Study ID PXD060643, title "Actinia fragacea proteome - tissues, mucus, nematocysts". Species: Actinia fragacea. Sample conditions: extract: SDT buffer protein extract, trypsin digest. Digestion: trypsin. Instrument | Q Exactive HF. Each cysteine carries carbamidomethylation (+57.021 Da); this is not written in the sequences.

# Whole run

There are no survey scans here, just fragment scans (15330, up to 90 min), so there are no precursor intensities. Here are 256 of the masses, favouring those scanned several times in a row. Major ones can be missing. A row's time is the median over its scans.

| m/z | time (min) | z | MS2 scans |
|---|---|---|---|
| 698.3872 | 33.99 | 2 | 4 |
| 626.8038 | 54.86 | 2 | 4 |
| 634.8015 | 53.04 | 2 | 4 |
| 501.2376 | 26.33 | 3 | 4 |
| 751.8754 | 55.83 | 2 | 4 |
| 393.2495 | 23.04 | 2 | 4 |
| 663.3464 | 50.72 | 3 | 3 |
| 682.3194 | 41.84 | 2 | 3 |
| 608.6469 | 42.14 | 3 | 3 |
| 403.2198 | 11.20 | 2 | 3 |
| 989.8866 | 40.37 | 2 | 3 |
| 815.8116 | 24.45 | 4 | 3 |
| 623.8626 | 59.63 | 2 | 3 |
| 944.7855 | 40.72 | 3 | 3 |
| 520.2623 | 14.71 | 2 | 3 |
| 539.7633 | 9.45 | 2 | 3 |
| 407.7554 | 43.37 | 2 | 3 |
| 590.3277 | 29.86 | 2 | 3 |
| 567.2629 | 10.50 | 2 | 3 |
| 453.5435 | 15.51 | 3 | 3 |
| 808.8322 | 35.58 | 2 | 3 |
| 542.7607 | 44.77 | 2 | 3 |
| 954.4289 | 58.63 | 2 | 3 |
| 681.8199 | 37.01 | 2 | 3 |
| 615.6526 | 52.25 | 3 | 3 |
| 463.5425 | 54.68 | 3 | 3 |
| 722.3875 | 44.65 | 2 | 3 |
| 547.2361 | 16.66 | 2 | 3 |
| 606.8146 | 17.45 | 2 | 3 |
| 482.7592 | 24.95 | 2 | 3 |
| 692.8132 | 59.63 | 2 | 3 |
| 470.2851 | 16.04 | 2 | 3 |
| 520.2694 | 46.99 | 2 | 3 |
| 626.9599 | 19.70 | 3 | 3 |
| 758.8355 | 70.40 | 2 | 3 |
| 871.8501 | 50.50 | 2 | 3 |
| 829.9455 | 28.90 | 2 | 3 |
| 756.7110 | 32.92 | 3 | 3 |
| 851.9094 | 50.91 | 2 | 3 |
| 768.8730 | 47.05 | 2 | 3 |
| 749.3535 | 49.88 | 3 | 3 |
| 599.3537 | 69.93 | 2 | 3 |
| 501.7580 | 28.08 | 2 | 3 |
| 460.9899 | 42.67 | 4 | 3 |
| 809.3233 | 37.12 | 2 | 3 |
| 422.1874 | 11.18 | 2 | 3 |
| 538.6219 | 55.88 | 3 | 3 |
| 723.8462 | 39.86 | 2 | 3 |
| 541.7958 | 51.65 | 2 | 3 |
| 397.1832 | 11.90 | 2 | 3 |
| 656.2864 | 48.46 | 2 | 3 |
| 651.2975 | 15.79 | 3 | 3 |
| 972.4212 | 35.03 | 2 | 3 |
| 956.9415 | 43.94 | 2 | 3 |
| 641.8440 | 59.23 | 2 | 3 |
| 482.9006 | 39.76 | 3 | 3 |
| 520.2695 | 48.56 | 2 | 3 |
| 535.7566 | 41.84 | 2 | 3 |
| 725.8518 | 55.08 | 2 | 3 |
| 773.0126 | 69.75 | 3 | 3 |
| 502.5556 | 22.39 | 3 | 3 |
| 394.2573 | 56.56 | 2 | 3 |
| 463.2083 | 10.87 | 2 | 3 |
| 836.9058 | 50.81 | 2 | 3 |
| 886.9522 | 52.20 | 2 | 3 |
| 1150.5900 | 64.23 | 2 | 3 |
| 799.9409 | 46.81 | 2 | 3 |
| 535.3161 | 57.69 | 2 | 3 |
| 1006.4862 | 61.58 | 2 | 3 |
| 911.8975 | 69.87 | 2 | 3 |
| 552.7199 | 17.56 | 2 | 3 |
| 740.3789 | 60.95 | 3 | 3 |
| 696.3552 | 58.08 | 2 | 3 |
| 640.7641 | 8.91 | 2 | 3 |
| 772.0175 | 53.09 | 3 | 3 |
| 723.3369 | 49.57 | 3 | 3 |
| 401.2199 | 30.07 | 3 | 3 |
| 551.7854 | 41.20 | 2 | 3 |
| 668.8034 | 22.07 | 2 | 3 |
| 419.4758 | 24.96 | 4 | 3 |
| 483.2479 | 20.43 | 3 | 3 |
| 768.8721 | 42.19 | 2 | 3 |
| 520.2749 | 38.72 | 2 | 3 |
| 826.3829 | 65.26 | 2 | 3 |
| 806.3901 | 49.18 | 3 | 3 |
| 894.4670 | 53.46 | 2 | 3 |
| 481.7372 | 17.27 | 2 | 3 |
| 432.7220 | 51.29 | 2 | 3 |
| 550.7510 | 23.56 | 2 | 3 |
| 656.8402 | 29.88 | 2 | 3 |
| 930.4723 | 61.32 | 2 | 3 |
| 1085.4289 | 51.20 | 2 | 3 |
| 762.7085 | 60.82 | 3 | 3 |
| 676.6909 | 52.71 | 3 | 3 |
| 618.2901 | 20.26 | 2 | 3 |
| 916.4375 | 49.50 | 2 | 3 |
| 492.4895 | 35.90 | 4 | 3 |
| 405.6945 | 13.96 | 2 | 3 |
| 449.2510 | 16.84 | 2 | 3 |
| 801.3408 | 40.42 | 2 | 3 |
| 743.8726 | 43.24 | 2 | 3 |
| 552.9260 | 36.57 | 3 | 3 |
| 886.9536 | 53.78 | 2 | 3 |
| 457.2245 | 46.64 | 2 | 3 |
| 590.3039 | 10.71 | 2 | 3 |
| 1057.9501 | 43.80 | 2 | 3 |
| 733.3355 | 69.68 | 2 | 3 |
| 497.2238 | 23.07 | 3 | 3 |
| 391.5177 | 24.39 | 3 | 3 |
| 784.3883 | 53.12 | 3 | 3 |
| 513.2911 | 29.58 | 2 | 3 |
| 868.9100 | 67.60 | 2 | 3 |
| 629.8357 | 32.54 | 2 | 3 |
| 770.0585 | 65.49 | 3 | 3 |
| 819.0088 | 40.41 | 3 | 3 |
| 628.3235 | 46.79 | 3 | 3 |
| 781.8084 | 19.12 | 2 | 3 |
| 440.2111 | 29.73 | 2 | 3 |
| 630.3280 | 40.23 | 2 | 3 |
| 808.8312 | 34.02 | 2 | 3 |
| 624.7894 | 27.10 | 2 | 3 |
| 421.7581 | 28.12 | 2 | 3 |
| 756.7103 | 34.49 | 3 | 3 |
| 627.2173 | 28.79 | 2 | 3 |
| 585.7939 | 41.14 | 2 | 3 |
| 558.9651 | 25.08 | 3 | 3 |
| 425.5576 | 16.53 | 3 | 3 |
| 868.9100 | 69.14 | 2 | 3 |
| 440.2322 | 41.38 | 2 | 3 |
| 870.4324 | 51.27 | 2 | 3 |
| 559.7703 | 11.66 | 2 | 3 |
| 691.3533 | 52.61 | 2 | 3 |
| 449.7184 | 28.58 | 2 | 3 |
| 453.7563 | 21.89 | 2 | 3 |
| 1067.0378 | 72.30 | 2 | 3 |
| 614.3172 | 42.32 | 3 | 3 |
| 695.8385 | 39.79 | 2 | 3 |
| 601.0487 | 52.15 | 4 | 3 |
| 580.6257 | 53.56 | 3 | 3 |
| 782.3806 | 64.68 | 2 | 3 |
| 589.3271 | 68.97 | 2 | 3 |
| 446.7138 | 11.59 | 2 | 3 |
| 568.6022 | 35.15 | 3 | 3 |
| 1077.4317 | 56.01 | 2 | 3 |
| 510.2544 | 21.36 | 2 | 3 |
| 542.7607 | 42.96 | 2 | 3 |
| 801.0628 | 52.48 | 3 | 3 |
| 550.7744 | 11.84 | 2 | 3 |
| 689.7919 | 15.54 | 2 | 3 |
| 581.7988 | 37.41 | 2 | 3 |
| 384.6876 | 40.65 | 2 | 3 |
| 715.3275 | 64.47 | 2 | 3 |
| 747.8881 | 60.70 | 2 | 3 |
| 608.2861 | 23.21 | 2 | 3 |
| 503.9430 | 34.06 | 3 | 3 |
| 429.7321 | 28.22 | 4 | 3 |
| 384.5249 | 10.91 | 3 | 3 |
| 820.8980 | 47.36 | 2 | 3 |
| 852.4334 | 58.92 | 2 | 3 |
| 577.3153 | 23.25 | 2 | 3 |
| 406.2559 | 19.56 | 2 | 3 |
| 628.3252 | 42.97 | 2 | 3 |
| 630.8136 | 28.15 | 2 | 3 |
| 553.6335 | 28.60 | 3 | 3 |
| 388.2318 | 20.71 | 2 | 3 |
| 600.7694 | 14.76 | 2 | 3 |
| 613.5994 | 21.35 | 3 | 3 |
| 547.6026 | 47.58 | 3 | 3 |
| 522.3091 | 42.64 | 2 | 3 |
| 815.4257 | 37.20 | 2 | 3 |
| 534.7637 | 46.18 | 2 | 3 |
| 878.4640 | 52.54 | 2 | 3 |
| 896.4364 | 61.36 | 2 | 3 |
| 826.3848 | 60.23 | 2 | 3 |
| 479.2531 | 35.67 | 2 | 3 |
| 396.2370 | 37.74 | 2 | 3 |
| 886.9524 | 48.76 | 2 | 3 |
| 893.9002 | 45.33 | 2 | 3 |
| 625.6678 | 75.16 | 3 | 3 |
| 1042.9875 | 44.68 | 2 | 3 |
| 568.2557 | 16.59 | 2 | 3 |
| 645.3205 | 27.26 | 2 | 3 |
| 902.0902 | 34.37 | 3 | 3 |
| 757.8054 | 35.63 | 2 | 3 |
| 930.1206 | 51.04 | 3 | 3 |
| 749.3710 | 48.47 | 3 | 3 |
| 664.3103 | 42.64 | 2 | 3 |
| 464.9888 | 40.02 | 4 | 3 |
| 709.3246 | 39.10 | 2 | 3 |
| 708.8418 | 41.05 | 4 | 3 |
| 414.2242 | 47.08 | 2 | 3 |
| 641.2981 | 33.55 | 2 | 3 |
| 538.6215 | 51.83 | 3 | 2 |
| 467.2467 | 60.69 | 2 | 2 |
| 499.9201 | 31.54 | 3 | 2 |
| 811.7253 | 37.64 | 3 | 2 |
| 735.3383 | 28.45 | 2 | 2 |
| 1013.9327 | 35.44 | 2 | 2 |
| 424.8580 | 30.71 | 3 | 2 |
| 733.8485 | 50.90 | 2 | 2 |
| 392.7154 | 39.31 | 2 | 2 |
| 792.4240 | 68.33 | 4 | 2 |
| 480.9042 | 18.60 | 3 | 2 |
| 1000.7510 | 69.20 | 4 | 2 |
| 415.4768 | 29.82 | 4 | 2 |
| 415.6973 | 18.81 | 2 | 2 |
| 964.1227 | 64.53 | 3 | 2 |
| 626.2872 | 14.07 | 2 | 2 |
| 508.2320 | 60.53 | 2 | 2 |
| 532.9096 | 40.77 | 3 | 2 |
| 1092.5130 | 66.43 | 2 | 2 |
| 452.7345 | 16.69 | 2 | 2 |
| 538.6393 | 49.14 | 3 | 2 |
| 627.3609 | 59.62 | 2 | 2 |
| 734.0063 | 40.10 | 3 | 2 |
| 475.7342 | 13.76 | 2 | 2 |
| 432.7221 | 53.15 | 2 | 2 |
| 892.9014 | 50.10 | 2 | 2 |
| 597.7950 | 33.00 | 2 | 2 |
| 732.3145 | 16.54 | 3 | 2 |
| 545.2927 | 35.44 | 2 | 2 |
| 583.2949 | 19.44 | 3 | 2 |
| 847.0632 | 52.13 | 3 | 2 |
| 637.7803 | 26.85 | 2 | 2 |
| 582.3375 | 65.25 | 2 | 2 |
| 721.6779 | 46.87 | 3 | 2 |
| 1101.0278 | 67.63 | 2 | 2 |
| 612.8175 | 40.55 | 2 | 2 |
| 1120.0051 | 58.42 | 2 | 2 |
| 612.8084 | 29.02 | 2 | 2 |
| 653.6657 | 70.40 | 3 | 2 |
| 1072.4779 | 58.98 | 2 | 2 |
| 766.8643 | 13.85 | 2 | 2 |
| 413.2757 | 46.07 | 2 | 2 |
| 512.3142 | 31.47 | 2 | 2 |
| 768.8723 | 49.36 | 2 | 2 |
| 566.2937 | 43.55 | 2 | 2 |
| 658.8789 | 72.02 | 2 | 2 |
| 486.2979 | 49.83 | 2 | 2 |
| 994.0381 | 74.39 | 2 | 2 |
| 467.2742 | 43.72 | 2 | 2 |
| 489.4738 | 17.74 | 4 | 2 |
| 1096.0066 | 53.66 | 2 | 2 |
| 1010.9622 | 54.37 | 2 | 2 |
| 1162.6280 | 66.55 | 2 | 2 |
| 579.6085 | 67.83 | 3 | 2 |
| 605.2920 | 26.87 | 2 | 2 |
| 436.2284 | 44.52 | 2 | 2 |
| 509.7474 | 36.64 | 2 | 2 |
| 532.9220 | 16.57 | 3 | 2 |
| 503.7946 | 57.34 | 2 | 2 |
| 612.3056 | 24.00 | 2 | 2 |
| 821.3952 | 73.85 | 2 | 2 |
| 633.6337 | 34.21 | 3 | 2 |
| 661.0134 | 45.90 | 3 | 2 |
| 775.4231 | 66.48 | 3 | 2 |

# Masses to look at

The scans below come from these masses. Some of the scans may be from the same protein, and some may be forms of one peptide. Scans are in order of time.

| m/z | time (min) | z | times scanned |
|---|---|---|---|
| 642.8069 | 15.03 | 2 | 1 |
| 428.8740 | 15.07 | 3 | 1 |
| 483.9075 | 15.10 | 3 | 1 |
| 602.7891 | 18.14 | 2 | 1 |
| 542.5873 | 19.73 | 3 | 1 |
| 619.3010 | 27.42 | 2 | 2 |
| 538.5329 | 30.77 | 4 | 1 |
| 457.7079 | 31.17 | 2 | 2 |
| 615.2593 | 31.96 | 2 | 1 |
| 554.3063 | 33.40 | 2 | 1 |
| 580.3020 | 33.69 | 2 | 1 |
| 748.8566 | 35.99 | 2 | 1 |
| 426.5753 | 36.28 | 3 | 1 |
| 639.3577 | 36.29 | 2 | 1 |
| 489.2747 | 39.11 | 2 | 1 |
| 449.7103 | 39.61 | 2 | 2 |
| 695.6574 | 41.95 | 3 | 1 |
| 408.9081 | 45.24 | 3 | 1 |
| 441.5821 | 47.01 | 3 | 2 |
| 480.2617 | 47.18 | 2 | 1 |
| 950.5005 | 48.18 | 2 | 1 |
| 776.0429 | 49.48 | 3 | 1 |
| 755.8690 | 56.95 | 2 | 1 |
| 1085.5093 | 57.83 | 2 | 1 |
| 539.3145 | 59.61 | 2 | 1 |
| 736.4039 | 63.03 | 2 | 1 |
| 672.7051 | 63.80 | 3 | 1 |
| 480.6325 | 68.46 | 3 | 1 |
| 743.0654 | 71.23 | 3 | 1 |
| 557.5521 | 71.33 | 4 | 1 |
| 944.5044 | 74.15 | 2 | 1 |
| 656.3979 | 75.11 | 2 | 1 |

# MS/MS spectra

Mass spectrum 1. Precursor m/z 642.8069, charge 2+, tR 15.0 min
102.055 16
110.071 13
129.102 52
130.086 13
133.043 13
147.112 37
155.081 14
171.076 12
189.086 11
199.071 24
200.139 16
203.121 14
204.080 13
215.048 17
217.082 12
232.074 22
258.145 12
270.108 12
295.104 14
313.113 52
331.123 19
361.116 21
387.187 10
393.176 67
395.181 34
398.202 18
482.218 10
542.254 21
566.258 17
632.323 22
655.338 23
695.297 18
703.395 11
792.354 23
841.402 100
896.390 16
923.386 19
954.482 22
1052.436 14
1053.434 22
Assignments: y1 +K 147.11, y4 +HEE 542.25, y5 +L 655.34, y7 +GE 841.40, y8 +I 954.48, b2 +ES 217.08, b3 +N 331.12, y1-H2O 129.10, y1-NH3 130.09, y2-H2O 258.15, y3-H2O 387.19, b2-H2O 199.07, b3-H2O 313.11, a1 102.06, a2 189.09, imm H 110.07
Proposed peptide: ESNIGELHEEK - confident
Probable co-eluting peptide: ACEMCGPETTK (2+), giving b2 232.07, b3 361.12, y6 632.32, y7 792.35, y8 923.39, y9 1052.44

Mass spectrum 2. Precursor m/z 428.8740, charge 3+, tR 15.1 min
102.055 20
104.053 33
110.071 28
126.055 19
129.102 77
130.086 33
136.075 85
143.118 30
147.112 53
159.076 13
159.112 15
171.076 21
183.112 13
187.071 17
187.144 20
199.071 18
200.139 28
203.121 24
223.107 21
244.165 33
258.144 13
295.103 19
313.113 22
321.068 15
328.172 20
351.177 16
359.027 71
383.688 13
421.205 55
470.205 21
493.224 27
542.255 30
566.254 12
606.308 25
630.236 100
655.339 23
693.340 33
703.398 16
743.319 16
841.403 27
The same neutral mass as scan 1, at another charge and at about the same time. Shared peaks include that scan's y1, y4, y5 and y7.
Assignments: y1 +K 147.11, y4 +HEE 542.26, y5 +L 655.34, y5^2 328.17, y7 +GE 841.40, y7^2 421.21, y1-H2O 129.10, y1-NH3 130.09, y2-H2O 258.14, y6-H2O^2 383.69, b2-H2O 199.07, b3-H2O 313.11, a1 102.06, imm H 110.07
Proposed peptide: ESNIGELHEEK - probable

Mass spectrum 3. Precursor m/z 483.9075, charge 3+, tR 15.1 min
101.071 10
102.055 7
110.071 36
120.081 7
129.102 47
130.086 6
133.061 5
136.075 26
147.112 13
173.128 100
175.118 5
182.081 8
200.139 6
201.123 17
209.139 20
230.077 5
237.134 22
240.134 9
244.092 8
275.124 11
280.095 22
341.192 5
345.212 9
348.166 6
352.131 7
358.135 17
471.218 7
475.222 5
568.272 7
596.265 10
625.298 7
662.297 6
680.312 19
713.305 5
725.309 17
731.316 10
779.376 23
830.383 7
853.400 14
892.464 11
Assignments: y1 +K 147.11, y3 +GH 341.19, y6 +DSH 680.31, y7 +V 779.38, y8 +L 892.46, y10^2 +DQ 568.27, y11^2 +N 625.30, b2 +SL 201.12, y1-H2O 129.10, y1-NH3 130.09, y6-H2O 662.30, a2 173.13, int ND 230.08, int DQ 244.09, int NDQ 358.14, int LNDQ 471.22, imm Q 101.07, imm H 110.07
Proposed peptide: SLNDQLVDSHGHK - confident

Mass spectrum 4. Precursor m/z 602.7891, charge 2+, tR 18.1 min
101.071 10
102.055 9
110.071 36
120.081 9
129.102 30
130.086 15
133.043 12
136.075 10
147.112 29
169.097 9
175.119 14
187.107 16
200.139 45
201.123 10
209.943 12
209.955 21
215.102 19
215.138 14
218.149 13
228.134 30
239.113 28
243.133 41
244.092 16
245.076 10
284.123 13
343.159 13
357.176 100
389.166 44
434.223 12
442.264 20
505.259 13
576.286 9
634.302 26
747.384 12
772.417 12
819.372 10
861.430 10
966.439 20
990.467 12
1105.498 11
Assignments: y1 +K 147.11, y2 +A 218.15, y4 +SE 434.22, y5 +A 505.26, y6 +E 634.30, y7 +I 747.38, y8 +N 861.43, y9 +E 990.47, y10 +D 1105.50, b2 +VD 215.10, y1-H2O 129.10, y1-NH3 130.09, y2-H2O 200.14, y2-NH3 201.12, a2 187.11, int ENI 357.18, imm E 102.06
Proposed peptide: VDENIEASEAK - confident

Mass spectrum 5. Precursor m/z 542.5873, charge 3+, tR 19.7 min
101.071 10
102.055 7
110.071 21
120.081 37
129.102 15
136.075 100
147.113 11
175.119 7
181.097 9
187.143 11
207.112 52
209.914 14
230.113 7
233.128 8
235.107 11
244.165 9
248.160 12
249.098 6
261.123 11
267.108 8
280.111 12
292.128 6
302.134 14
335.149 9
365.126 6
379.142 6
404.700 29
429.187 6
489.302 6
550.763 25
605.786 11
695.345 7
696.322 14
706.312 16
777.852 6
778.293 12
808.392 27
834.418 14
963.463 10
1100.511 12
Assignments: y1 +K 147.11, y2 +T 248.16, y4 +LQ 489.30, y7 +SEE 834.42, y8 +E 963.46, y9 +H 1100.51, y9^2 550.76, y11^2 +YQ 696.32, y12^2 +Y 777.85, b2 +AY 235.11, y1-H2O 129.10, y10-H2O^2 605.79, a2 207.11, int QT 230.11, int HE-H2O 249.10, int HE 267.11, int YQ 292.13, int YQH 429.19, imm Q 101.07, imm E 102.06, imm H 110.07, imm Y 136.08
Proposed peptide: AYYQHESEELQTK - confident

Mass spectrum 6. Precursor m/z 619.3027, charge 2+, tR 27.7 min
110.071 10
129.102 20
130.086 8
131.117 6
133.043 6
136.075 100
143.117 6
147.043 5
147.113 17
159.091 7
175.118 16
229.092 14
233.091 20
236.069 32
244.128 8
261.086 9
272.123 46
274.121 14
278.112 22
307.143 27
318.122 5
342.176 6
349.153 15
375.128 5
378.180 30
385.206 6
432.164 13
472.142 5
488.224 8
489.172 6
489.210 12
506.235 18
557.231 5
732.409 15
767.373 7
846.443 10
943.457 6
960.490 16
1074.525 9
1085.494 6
Assignments: y1 +K 147.11, y2 +C 307.14, y3 +A 378.18, y4 +Q 506.24, y6 +LL 732.41, y7 +N 846.44, y8 +N 960.49, y9 +N 1074.53, b2 +YN 278.11, y1-H2O 129.10, y1-NH3 130.09, y4-H2O 488.22, y4-NH3 489.21, y8-NH3 943.46, b2-NH3 261.09, b3-NH3 375.13, b4-NH3 489.17, int NN 229.09, int NNL 342.18, imm C(cam) 133.04, imm Y 136.08
Proposed peptide: YNNNLLQACK - confident

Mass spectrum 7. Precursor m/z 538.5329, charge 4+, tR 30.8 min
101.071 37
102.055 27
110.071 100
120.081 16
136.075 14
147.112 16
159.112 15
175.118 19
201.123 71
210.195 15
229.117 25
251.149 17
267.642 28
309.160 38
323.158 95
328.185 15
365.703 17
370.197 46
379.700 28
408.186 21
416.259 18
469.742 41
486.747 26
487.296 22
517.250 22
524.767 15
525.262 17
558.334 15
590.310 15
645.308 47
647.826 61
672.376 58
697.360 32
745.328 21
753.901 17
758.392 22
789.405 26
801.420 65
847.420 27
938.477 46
Assignments: y1 +R 175.12, y3 +LQ 416.26, y4 +A 487.30, y5 +A 558.33, y6 +N 672.38, y7 +E 801.42, y8 +H 938.48, y8^2 469.74, y10^2 +LQ 590.31, y11^2 +D 647.83, y12^2 +V 697.36, y13^2 +L 753.90, b2 +HI 251.15, b4 +HE 517.25, b5 +Q 645.31, b5^2 323.16, b6 +L 758.39, b6^2 379.70, b8^2 +VD 486.75, y9-H2O^2 524.77, y9-NH3^2 525.26, b3-H2O 370.20, int DL-CO 201.12, int DL 229.12, int LVD 328.19, imm Q 101.07, imm E 102.06, imm H 110.07
Proposed peptide: HIHEQLVDLQHENAALQR - confident

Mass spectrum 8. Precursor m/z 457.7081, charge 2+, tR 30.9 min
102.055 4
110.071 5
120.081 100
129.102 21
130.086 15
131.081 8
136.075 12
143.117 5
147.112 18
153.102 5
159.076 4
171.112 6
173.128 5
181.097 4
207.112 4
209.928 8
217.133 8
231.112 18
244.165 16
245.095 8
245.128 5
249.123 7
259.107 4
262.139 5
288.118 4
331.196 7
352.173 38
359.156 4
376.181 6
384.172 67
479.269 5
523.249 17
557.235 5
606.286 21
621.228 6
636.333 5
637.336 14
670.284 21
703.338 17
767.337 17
Assignments: y1 +K 147.11, y2 +D 262.14, y3 +N 376.18, y4 +F 523.25, y5 +M[+15.9949] 670.28, y6 +P 767.34, y6^2 384.17, b2 +FP 245.13, y1-H2O 129.10, y1-NH3 130.09, y3-NH3 359.16, y5-CH4SO 606.29, y6-CH4SO 703.34, y6-CH4SO^2 352.17, a2 217.13, int PM[+15.9949] 245.10, int PM[+15.9949]FND 621.23, imm F 120.08
Proposed peptide: FPM[+15.9949]FNDK - confident

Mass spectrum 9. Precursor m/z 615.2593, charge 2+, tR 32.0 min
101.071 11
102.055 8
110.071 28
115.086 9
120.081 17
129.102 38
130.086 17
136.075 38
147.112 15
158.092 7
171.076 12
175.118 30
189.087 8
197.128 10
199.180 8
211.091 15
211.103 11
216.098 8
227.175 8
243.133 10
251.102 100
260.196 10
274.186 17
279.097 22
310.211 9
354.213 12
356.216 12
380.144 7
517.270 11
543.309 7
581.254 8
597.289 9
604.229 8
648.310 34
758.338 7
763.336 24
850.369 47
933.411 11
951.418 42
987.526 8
Assignments: y1 +R 175.12, y2 +V 274.19, y4 +NE 517.27, y5 +M 648.31, y6 +D 763.34, y7 +S 850.37, y8 +T 951.42, b2 +DY 279.10, b3 +T 380.14, y1-NH3 158.09, y8-H2O 933.41, a2 251.10, int TS-H2O 171.08, int TS 189.09, imm E 102.06, imm Y 136.08
Proposed peptide: DYTSDMNEVR - confident

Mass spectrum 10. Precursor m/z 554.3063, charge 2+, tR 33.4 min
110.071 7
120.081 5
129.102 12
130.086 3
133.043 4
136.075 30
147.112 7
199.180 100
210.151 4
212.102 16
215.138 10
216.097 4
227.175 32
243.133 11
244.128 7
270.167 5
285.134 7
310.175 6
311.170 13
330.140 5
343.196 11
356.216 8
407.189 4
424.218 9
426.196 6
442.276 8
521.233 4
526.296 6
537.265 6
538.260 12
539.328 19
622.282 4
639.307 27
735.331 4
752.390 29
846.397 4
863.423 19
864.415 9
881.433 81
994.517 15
Assignments: y1 +K 147.11, y2 +Y 310.18, y3 +N 424.22, y4 +N 538.26, y5 +T 639.31, y6 +L 752.39, y7 +E 881.43, y8 +I 994.52, b2 +II 227.18, b3 +E 356.22, y1-H2O 129.10, y1-NH3 130.09, y3-NH3 407.19, y4-NH3 521.23, y5-NH3 622.28, y7-H2O 863.42, y7-NH3 864.42, a2 199.18, int LT 215.14, int TN 216.10, int IE 243.13, int TNN 330.14, imm Y 136.08
Proposed peptide: IIELTNNYK - confident

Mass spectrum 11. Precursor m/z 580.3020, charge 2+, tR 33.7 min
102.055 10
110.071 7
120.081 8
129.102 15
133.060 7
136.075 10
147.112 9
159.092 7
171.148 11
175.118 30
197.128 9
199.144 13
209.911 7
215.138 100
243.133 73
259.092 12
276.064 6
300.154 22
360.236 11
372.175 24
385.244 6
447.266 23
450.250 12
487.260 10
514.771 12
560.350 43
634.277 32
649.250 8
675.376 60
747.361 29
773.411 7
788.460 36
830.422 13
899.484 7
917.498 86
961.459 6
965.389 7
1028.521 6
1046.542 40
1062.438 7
Assignments: y1 +R 175.12, y5 634.28, y6 +L 747.36, b2 +LE 243.13, b3 +G 300.15, a2 215.14, imm E 102.06
Proposed peptide: LEGLLSENER - confident

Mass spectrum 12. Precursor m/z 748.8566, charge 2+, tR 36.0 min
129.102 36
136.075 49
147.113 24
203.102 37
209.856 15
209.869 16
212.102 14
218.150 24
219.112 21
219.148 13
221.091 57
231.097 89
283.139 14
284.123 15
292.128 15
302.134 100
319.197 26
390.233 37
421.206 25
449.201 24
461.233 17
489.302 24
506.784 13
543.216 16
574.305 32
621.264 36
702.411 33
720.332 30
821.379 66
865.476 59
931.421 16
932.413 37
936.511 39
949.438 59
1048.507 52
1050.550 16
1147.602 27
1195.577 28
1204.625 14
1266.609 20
Assignments: y1 +K 147.11, y2 +A 218.15, y4 +DQ 461.23, y5 +C 621.26, y6 +V 720.33, y7 +T 821.38, y8 +Q 949.44, y9 +V 1048.51, y10 +F 1195.58, y11 +A 1266.61, b2 +TE 231.10, b3 +A 302.13, b4 +F 449.20, y1-H2O 129.10, y8-H2O 931.42, y8-NH3 932.41, b3-H2O 284.12, a2 203.10, a4 421.21, int AF 219.11
Proposed peptide: TEAFVQTVCDQAK - confident

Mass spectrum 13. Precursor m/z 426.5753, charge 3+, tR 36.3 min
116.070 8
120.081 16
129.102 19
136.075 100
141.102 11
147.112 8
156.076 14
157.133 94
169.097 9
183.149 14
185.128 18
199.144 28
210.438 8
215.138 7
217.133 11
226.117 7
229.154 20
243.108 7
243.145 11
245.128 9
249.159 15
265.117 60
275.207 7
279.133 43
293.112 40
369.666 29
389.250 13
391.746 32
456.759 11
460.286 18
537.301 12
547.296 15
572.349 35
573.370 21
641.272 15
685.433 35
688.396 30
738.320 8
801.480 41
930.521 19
Assignments: y1 +K 147.11, y2 +K 275.21, y3 +N 389.25, y4 +A 460.29, y5 +L 573.37, y6 +D 688.40, y7 +L 801.48, y8 +E 930.52, y9^2 +Y 547.30, b2 +AL 185.13, y1-H2O 129.10, y8-H2O^2 456.76, a2 157.13, int NK 243.15, int YE-CO 265.12, int YE 293.11, imm Y 136.08
Proposed peptide: ALYELDLANKK - confident

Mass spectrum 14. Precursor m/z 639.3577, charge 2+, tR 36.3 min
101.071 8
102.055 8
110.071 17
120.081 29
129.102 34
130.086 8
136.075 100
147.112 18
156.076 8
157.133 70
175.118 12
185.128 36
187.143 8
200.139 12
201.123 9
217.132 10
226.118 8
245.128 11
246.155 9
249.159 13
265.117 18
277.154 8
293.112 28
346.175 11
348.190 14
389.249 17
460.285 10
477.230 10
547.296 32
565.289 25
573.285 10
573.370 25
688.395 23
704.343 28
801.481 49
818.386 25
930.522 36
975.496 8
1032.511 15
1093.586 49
The same neutral mass as scan 13, at another charge and at about the same time. Shared peaks include that scan's y1, y3, y4, y5, y6, y7, y8 and y9^2.
Assignments: y1 +K 147.11, y3 +NK 389.25, y4 +A 460.29, y5 +L 573.37, y6 +D 688.40, y7 +L 801.48, y8 +E 930.52, y9 +Y 1093.59, y9^2 547.30, b2 +AL 185.13, b3 +Y 348.19, b4 +E 477.23, y1-H2O 129.10, y1-NH3 130.09, a2 157.13, int LY-CO 249.16, int YE-CO 265.12, int LY 277.15, int YE 293.11, imm E 102.06, imm Y 136.08
Proposed peptide: ALYELDLANKK - confident

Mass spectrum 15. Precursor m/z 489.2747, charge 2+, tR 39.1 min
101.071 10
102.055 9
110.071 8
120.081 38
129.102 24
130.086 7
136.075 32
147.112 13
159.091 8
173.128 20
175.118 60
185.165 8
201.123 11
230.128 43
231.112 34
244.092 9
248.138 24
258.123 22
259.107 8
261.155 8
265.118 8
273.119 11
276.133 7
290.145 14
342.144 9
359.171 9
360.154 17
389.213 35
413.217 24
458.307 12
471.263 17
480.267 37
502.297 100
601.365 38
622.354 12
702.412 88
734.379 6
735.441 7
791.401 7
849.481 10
Assignments: y1 +R 175.12, y2 +D 290.15, y3 +V 389.21, y4 +L 502.30, y5 +V 601.37, y6 +T 702.41, y7 +F 849.48, b2 +QF 276.13, y2-NH3 273.12, b2-H2O 258.12, b2-NH3 259.11, b3-H2O 359.17, b3-NH3 360.15, a1 101.07, a2 248.14, precursor-H2O^2 480.27, int TV-CO 173.13, int TV 201.12, imm F 120.08
Proposed peptide: QFTVLVDR - confident

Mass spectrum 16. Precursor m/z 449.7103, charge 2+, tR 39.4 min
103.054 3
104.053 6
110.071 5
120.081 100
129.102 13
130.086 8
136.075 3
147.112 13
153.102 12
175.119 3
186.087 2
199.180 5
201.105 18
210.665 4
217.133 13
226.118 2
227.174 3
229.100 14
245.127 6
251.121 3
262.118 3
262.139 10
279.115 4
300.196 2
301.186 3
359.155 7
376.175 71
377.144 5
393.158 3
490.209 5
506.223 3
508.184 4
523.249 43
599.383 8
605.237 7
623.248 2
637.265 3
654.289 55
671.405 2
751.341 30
Compared with scan 8, the neutral mass is about 16.00 Da lighter. Recurring here: scan 8's b2, y1, y2 and y4. Moved by the same mass: that scan's y5 to 654.29, y6 to 751.34.
Assignments: y1 +K 147.11, y2 +D 262.14, y4 +FN 523.25, y5 +M 654.29, y6 +P 751.34, b2 +FP 245.13, y1-H2O 129.10, y1-NH3 130.09, y3-NH3 359.16, y4-NH3 506.22, y5-NH3 637.27, a2 217.13, int PM-CO 201.11, int PM 229.10, int MF-CO 251.12, int FN 262.12, int MF 279.12, int FND 377.14, int MFN 393.16, int PMFN 490.21, int MFND 508.18, int PMFND 605.24, imm M 104.05, imm F 120.08
Proposed peptide: FPMFNDK - confident

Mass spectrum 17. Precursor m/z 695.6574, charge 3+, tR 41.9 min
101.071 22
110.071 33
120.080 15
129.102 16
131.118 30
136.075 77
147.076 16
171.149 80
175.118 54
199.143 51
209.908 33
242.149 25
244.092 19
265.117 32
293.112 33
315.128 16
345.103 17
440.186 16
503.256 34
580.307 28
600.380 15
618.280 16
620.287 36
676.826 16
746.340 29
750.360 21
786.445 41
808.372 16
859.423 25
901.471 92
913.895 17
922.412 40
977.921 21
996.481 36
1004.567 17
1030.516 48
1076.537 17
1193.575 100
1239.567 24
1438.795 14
Assignments: y1 +R 175.12, y4 +AQE 503.26, y5 +D 618.28, y6 +Q 746.34, y7 +L 859.42, y8 +H 996.48, y10 +NE 1239.57, y10^2 620.29, y11^2 +L 676.83, y12^2 +F 750.36, y15^2 +DND 922.41, b2 +IQ 242.15, y15-NH3^2 913.90, y16-NH3^2 977.92, int QDA 315.13, int DND 345.10, imm Q 101.07, imm H 110.07, imm F 120.08
Proposed peptide: IQDNDFLNEHLQDAQER - confident

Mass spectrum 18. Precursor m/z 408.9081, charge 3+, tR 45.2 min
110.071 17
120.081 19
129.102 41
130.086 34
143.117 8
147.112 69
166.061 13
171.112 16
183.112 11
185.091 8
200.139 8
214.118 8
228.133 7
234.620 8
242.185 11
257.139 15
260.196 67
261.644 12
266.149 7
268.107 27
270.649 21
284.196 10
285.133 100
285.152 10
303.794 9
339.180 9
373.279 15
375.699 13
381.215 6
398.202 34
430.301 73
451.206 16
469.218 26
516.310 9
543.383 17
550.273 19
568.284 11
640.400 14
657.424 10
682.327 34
Assignments: y1 +K 147.11, y2 +L 260.20, y3 +I 373.28, y4 +G 430.30, y5 +L 543.38, y6 +N 657.42, b2 +FH 285.13, b4 +PS 469.22, b5 +V 568.28, b6 +N 682.33, y1-H2O 129.10, y1-NH3 130.09, y2-H2O 242.19, y6-NH3 640.40, b4-H2O 451.21, b5-H2O 550.27, a2 257.14, int LG-CO 143.12, int LG 171.11, int PS 185.09, int NL-CO 200.14, int VN 214.12, int NL 228.13, int LGI 284.20, int NLG 285.15, int PSVN 398.20, imm H 110.07, imm F 120.08
Proposed peptide: FHPSVNLGILK - confident

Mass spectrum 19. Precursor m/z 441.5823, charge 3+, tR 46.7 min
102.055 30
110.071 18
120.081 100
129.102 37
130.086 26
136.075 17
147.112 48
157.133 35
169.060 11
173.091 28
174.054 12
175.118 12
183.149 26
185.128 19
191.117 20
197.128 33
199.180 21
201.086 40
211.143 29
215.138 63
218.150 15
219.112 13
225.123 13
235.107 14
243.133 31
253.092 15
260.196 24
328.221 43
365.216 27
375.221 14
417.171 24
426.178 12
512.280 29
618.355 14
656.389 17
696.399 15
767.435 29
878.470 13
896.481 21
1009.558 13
Assignments: y1 +K 147.11, y2 +L 260.20, y3 +D 375.22, y4 +H 512.28, y6 +AI 696.40, y7 +A 767.44, y8 +E 896.48, y9 +L 1009.56, b2 +IA 185.13, y1-H2O 129.10, y1-NH3 130.09, y8-H2O 878.47, a2 157.13, imm E 102.06, imm H 110.07
Proposed peptide: IAELEAAIHDLK - confident

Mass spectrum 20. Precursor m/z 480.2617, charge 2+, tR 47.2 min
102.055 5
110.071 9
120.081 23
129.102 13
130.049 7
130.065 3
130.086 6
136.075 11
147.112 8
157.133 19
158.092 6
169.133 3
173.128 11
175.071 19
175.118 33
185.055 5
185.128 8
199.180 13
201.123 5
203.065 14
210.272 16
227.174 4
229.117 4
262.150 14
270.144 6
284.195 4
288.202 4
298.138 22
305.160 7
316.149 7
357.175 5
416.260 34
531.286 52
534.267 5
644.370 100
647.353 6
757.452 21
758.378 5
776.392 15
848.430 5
Assignments: y1 +R 175.12, y2 +L 288.20, y3 +Q 416.26, y4 +D 531.29, y5 +I 644.37, y6 +I 757.45, b2 +DS 203.07, b3 +I 316.15, y1-NH3 158.09, b2-H2O 185.06, b3-H2O 298.14, a2 175.07, int SI-CO 173.13, int II-CO 199.18, int SI 201.12, int II 227.17, int ID 229.12, int IDQ 357.18
Proposed peptide: DSIIDQLR - confident

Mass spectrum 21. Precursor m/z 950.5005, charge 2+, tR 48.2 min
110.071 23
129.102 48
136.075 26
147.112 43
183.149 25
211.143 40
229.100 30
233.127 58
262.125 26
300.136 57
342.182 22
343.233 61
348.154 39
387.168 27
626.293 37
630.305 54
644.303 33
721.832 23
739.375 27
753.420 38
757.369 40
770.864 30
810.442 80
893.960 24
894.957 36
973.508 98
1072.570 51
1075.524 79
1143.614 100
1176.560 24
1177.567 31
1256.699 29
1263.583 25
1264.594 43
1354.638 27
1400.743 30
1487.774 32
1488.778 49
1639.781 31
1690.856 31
Assignments: y1 +K 147.11, y3 +PV 343.23, y7 753.42, y8 +G 810.44, y9 +Y 973.51, y10 +V 1072.57, y11 +A 1143.61, y12 +I 1256.70, y14 +GS 1400.74, y15 +S 1487.77, y18^2 +PMA 893.96, b2 +IP 211.14, b3 +M 342.18, b7 644.30, y1-H2O 129.10, b7-H2O 626.29, b8-H2O 739.38, a2 183.15, int PM 229.10, int PMA 300.14, int PMAS 387.17, imm Y 136.08, y15 iso1 1488.78
Proposed peptide: IPMASGSIAVYGPQGQPVK - confident

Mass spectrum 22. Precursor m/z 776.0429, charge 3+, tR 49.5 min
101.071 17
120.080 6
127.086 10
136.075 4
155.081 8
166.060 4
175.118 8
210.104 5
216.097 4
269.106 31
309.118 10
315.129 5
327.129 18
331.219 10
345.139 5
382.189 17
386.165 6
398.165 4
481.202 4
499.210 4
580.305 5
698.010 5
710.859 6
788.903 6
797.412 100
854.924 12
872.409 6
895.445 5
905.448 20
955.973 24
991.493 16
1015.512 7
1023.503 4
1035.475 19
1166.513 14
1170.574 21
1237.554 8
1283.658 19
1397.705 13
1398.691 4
Assignments: y1 +R 175.12, y2 +R 331.22, y14^2 797.41, y15^2 +D 854.92, y16^2 +T 905.45, y17^2 +T 955.97, y18^2 +A 991.49, b3 +ESQ 345.14, y14-NH3^2 788.90, b3-H2O 327.13, b4-H2O 398.17, b5-H2O 499.21, int SQ 216.10, imm Q 101.07, imm F 120.08
Proposed peptide: ESQATTDPSSSTTLIFDVDRR - probable

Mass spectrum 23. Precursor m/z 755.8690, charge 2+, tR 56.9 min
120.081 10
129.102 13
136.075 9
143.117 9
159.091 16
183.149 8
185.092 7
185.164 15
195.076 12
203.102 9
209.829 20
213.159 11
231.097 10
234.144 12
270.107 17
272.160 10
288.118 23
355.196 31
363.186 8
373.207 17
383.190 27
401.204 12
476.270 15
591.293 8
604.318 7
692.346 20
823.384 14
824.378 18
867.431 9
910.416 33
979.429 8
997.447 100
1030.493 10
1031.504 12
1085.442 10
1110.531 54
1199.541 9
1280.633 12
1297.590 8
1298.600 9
Assignments: y2 +SK 234.14, y3 +E 363.19, y4 +L 476.27, y5 +D 591.29, y6 +T 692.35, y7 +M 823.38, y8 +S 910.42, y9 +S 997.45, y10 +L 1110.53, y12 +GL 1280.63, b2 +ET 231.10, b3 +G 288.12, b4 +L 401.20, y1-H2O 129.10, y9-H2O 979.43, b3-H2O 270.11, b4-H2O 383.19, a2 203.10, a4 373.21, int TGL 272.16
Proposed peptide: ETGLLSSMTDLESK - confident

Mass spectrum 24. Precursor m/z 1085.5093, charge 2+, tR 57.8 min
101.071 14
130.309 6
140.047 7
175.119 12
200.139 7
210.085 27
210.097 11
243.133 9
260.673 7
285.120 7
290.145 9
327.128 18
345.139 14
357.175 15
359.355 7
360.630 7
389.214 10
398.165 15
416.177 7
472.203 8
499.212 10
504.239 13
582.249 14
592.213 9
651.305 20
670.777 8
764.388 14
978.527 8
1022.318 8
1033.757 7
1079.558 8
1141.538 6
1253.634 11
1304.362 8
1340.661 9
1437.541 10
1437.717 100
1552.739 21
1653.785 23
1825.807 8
Assignments: y1 +R 175.12, y2 +D 290.15, y3 +V 389.21, y4 +D 504.24, y5 +F 651.31, y6 +I 764.39, y8 +TL 978.53, y9 +T 1079.56, y11 +SS 1253.63, y12 +S 1340.66, y13 +P 1437.72, y14 +D 1552.74, y15 +T 1653.79, b3 +ESQ 345.14, b4 +A 416.18, b3-H2O 327.13, b4-H2O 398.17, b5-H2O 499.21, imm Q 101.07
Proposed peptide: ESQATTDPSSSTTLIFDVDR - confident

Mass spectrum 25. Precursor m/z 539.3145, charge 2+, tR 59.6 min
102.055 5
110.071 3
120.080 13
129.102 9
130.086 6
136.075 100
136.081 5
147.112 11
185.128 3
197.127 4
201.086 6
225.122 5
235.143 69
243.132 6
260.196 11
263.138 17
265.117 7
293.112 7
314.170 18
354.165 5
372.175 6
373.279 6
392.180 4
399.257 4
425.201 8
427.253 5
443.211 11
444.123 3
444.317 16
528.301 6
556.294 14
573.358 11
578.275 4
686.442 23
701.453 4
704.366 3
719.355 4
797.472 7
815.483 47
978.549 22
Assignments: y1 +K 147.11, y2 +L 260.20, y3 +L 373.28, y4 +A 444.32, y5 +E 573.36, y6 +L 686.44, y7 +E 815.48, y8 +Y 978.55, b2 +VY 263.14, b3 +E 392.18, y1-H2O 129.10, y1-NH3 130.09, y7-H2O 797.47, a2 235.14, int AL 185.13, int EA 201.09, int EL-H2O 225.12, int EL 243.13, int YE-CO 265.12, int YE 293.11, int LEA 314.17, int ELE-H2O 354.17, int ELE 372.18, int LEAL 427.25, int ELEA 443.21, imm E 102.06, imm Y 136.08
Proposed peptide: VYELEALLK - confident

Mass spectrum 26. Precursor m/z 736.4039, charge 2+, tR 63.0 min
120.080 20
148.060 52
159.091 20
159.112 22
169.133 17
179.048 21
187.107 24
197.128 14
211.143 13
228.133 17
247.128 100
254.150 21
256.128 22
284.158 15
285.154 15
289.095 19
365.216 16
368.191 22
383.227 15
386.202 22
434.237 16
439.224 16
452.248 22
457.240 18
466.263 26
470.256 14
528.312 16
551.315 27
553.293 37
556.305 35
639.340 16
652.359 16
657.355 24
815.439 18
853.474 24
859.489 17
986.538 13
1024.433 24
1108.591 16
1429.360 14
Assignments: y1 +E 148.06, y2 +V 247.13, y8 815.44, b4 386.20, b5 +A 457.24, b6 +V 556.31, b7 +T 657.36, b9 +PV 853.47, b3-H2O 254.15, b4-H2O 368.19, b5-H2O 439.22, b7-H2O 639.34, b12-H2O 1108.59, a6 528.31, int VS-CO 159.11, int PV-CO 169.13, int VS 187.11, int PV 197.13, int LN 228.13, int PVS 284.16, int NAV 285.15, int PVSV 383.23, int PVSVS 470.26
Proposed peptide: ASLNAVTPVSVSVVE - confident

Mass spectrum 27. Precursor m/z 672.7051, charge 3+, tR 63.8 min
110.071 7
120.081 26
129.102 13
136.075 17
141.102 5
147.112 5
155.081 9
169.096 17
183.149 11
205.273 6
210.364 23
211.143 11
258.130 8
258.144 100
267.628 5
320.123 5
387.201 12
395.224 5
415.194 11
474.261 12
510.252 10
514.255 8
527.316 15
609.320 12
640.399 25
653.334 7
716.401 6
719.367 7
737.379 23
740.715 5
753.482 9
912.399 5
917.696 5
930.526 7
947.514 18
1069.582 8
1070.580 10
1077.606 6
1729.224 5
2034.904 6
Assignments: y1 +K 147.11, y3 +TF 395.22, y4 +D 510.25, y5 +V 609.32, y6 +Q 737.38, y8 +PL 947.51, y8^2 474.26, b5 527.32, b6 +I 640.40, b7 +L 753.48, b10 +SDN 1069.58, y1-H2O 129.10, y6-H2O 719.37, imm F 120.08, b10 iso1 1070.58
Proposed peptide: KADLVILSDNPLQVDTFK - confident

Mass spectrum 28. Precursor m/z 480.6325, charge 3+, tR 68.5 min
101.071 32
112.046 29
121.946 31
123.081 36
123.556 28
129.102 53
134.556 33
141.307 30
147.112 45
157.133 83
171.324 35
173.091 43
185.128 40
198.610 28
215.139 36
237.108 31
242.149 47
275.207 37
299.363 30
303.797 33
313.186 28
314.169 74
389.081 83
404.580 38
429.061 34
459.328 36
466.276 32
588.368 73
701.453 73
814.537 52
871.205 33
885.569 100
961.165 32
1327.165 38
Assignments: y1 +K 147.11, y2 +K 275.21, y4 +AL 459.33, y5 +E 588.37, y6 +I 701.45, y7 +L 814.54, y8 +A 885.57, b2 +IA 185.13, b3 +E 314.17, y1-H2O 129.10, a2 157.13, int LQ 242.15, int LQA 313.19, imm Q 101.07
Proposed peptide: IAELQALIEALKK - confident

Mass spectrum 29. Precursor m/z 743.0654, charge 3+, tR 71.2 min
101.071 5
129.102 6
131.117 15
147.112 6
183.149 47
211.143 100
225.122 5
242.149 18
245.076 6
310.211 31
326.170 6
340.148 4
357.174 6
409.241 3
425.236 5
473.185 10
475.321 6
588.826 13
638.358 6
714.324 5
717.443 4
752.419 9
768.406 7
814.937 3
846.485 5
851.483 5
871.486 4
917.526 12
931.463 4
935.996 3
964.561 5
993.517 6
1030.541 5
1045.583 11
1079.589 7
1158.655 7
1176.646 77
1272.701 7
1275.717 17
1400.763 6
Assignments: y1 +K 147.11, y4 +SLK 475.32, y6 +LE 717.44, y7 +E 846.49, y8 +A 917.53, y9 +Q 1045.58, y10 +L 1158.66, y11 +N 1272.70, y12 +Q 1400.76, y14^2 +DI 814.94, y15^2 +I 871.49, y16^2 +E 936.00, y17^2 +D 993.52, b2 +LQ 242.15, b3 +D 357.17, b6 +EID 714.32, y1-H2O 129.10, b2-NH3 225.12, b3-NH3 340.15, int DEID 473.19, imm Q 101.07
Proposed peptide: LQDEIDIQNLQAELESLKK - confident

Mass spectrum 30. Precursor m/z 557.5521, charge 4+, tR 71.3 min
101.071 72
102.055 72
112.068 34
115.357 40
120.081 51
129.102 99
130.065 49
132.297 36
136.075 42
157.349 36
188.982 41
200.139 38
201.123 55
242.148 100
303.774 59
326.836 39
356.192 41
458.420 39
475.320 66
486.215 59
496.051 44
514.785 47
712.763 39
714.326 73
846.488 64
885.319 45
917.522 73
The same neutral mass as scan 29, in a different charge state and at about the same time. Shared peaks include that scan's b2, b6, y4, y7 and y8.
Assignments: y4 475.32, y7 +ELE 846.49, y8 +A 917.52, b2 +LQ 242.15, b4 +DE 486.22, b6 +ID 714.33, y1-H2O 129.10, y9-NH3^2 514.79, int IQN 356.19, imm Q 101.07, imm E 102.06
Proposed peptide: LQDEIDIQNLQAELESLKK - probable

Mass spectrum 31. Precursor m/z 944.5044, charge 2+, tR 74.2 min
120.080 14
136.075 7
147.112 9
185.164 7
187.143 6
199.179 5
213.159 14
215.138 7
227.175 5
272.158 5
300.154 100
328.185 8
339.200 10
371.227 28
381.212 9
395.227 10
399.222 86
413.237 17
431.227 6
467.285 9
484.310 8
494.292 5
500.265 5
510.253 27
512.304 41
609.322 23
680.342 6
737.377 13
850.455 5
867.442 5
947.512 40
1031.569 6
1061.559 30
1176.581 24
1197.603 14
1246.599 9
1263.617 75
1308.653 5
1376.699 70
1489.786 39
Compared with scan 27, this peptide measures about 128.10 Da lighter. Recurring here: that scan's y1, y3, y4, y5, y6 and y8. Moved by the same mass: that scan's b5 to 399.22 (b4 here), b6 to 512.30 (b5 here).
Assignments: y1 +K 147.11, y3 +TF 395.23, y4 +D 510.25, y5 +V 609.32, y6 +Q 737.38, y7 +L 850.46, y8 +P 947.51, y9 +N 1061.56, y10 +D 1176.58, y11 +S 1263.62, y12 +L 1376.70, y13 +I 1489.79, b3 +ADL 300.15, b4 +V 399.22, b5 +I 512.30, y11-NH3 1246.60, y12-NH3^2 680.34, b4-H2O 381.21, b5-H2O 494.29, a3 272.16, a4 371.23, a5 484.31, int LV-CO 185.16, int IL-CO 199.18, int LV 213.16, int IL 227.18, int DLV 328.19, int PLQ 339.20, imm F 120.08
Proposed peptide: ADLVILSDNPLQVDTFK - confident

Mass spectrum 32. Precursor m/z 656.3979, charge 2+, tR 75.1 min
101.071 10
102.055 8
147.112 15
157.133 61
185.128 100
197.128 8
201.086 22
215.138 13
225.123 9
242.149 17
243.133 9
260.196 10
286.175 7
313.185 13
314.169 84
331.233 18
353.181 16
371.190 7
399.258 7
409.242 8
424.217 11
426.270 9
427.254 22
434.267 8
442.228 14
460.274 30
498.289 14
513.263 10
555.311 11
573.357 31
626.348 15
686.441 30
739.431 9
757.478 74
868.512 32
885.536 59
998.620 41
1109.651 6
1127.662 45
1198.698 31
Against scan 28, the neutral mass is about 128.09 Da lighter. The peaks in common include scan 28's b2, b3 and y1. Moved by the same mass: scan 28's y4 to 331.23 (y3 here), y5 to 460.27 (y4 here), y6 to 573.36 (y5 here), y7 to 686.44 (y6 here), y8 to 757.48 (y7 here).
Assignments: y1 +K 147.11, y2 +L 260.20, y3 +A 331.23, y4 +E 460.27, y5 +I 573.36, y6 +L 686.44, y7 +A 757.48, y8 +Q 885.54, y9 +L 998.62, y10 +E 1127.66, y11 +A 1198.70, b2 +IA 185.13, b3 +E 314.17, b4 +L 427.25, b5 +Q 555.31, b6 +A 626.35, b7 +L 739.43, y8-NH3 868.51, y8-H2O^2 434.27, y10-H2O 1109.65, b4-H2O 409.24, a2 157.13, a3 286.18, a4 399.26, int AE 201.09, int EL-CO 215.14, int EL-H2O 225.12, int LQ 242.15, int EL 243.13, int LQA 313.19, int ELQ-H2O 353.18, int ELQ 371.19, int LQAL 426.27, int AELQ 442.23, imm Q 101.07, imm E 102.06
Proposed peptide: IAELQALIEALK - confident

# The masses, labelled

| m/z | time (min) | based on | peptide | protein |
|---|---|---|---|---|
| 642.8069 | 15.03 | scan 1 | ESNIGELHEEK | Major antigen-like (A0A6P8IMP2) |
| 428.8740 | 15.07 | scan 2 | ESNIGELHEEK | Major antigen-like (A0A6P8IMP2) |
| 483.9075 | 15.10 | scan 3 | SLNDQLVDSHGHK | Major antigen-like (A0A6P8IMP2) |
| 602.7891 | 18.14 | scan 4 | VDENIEASEAK | Major antigen-like (A0A6P8IMP2) |
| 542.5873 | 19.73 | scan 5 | AYYQHESEELQTK | Major antigen-like (A0A6P8IMP2) |
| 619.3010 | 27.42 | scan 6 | YNNNLLQACK | Alpha-mannosidase (A0A6P8HGV7) |
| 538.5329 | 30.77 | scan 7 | HIHEQLVDLQHENAALQR | Major antigen-like (A0A6P8IMP2) |
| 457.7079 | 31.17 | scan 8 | FPM[+15.9949]FNDK | Skeletal aspartic acid-rich protein 2-like isoform X1 (A0A6P8IFK8) |
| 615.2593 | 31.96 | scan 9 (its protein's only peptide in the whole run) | DYTSDMNEVR | Hemicentin-2-like (A0A6P8HTE5) (rests on one peptide) |
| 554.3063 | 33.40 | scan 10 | IIELTNNYK | Major antigen-like (A0A6P8IMP2) |
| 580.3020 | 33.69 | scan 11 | LEGLLSENER | Major antigen-like (A0A6P8IMP2) |
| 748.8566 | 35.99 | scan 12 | TEAFVQTVCDQAK | a variant or close relative of Alpha-mannosidase (A0A6P8HGV7) |
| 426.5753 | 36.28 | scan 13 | ALYELDLANKK | Major antigen-like (A0A6P8IMP2) |
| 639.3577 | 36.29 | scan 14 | ALYELDLANKK | Major antigen-like (A0A6P8IMP2) |
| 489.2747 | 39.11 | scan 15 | QFTVLVDR | Alpha-mannosidase (A0A6P8HGV7) |
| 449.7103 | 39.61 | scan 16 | FPMFNDK | Skeletal aspartic acid-rich protein 2-like isoform X1 (A0A6P8IFK8) |
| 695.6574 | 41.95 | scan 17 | IQDNDFLNEHLQDAQER | Major antigen-like (A0A6P8IMP2) |
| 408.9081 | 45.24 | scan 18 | FHPSVNLGILK | Glutamate dehydrogenase (A0A6P8IH17) |
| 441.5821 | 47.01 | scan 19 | IAELEAAIHDLK | Major antigen-like (A0A6P8IMP2) |
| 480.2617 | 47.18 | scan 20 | DSIIDQLR | Major antigen-like (A0A6P8IMP2) |
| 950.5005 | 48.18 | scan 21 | IPMASGSIAVYGPQGQPVK | Alpha-mannosidase (A0A6P8HGV7) |
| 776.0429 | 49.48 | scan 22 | ESQATTDPSSSTTLIFDVDRR | Major antigen-like (A0A6P8IMP2) |
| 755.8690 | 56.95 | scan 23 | ETGLLSSMTDLESK | Alpha-mannosidase (A0A6P8HGV7) |
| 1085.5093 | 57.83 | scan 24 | ESQATTDPSSSTTLIFDVDR | Major antigen-like (A0A6P8IMP2) |
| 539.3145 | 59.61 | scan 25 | VYELEALLK | Major antigen-like (A0A6P8IMP2) |
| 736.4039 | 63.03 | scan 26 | ASLNAVTPVSVSVVE | Major antigen-like (A0A6P8IMP2) |
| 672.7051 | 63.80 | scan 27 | KADLVILSDNPLQVDTFK | Protein LONG AFTER FAR-RED 3-like (A0A6P8I8H4) |
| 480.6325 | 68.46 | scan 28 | IAELQALIEALKK | Major antigen-like (A0A6P8IMP2) |
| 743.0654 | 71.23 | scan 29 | LQDEIDIQNLQAELESLKK | Major antigen-like (A0A6P8IMP2) |
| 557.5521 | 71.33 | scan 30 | LQDEIDIQNLQAELESLKK | Major antigen-like (A0A6P8IMP2) |
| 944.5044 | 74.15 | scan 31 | ADLVILSDNPLQVDTFK | Protein LONG AFTER FAR-RED 3-like (A0A6P8I8H4) |
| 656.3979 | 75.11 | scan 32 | IAELQALIEALK | Major antigen-like (A0A6P8IMP2) |

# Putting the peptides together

- Scans 1, 2, 3, 4, 5, 7, 10, 11, 13, 14, 17, 19, 20, 22, 24, 25, 26, 28, 29, 30 and 32: 18 peptides of Major antigen-like (LOC116302483, A0A6P8IMP2, Actinia tenebrosa). These scans cover residues 224-233, 1062-1073, 1105-1117, 1198-1212, 1232-1240, 1269-1286, 1605-1617, 1796-1812, 1855-1867, 1873-1880, 2483-2493, 2744-2762, 2775-2785, 2792-2800, 2836-2856 and 2952-2962 of its 3012 residues.
- Scans 6, 12, 15, 21 and 23: 5 peptides of Alpha-mannosidase (LOC116289045, A0A6P8HGV7, Actinia tenebrosa) or of its close relatives.
- Scans 27 and 31: 2 peptides of Protein LONG AFTER FAR-RED 3-like (LOC116297301, A0A6P8I8H4, Actinia tenebrosa). These scans cover residues 564-581 of its 601 residues.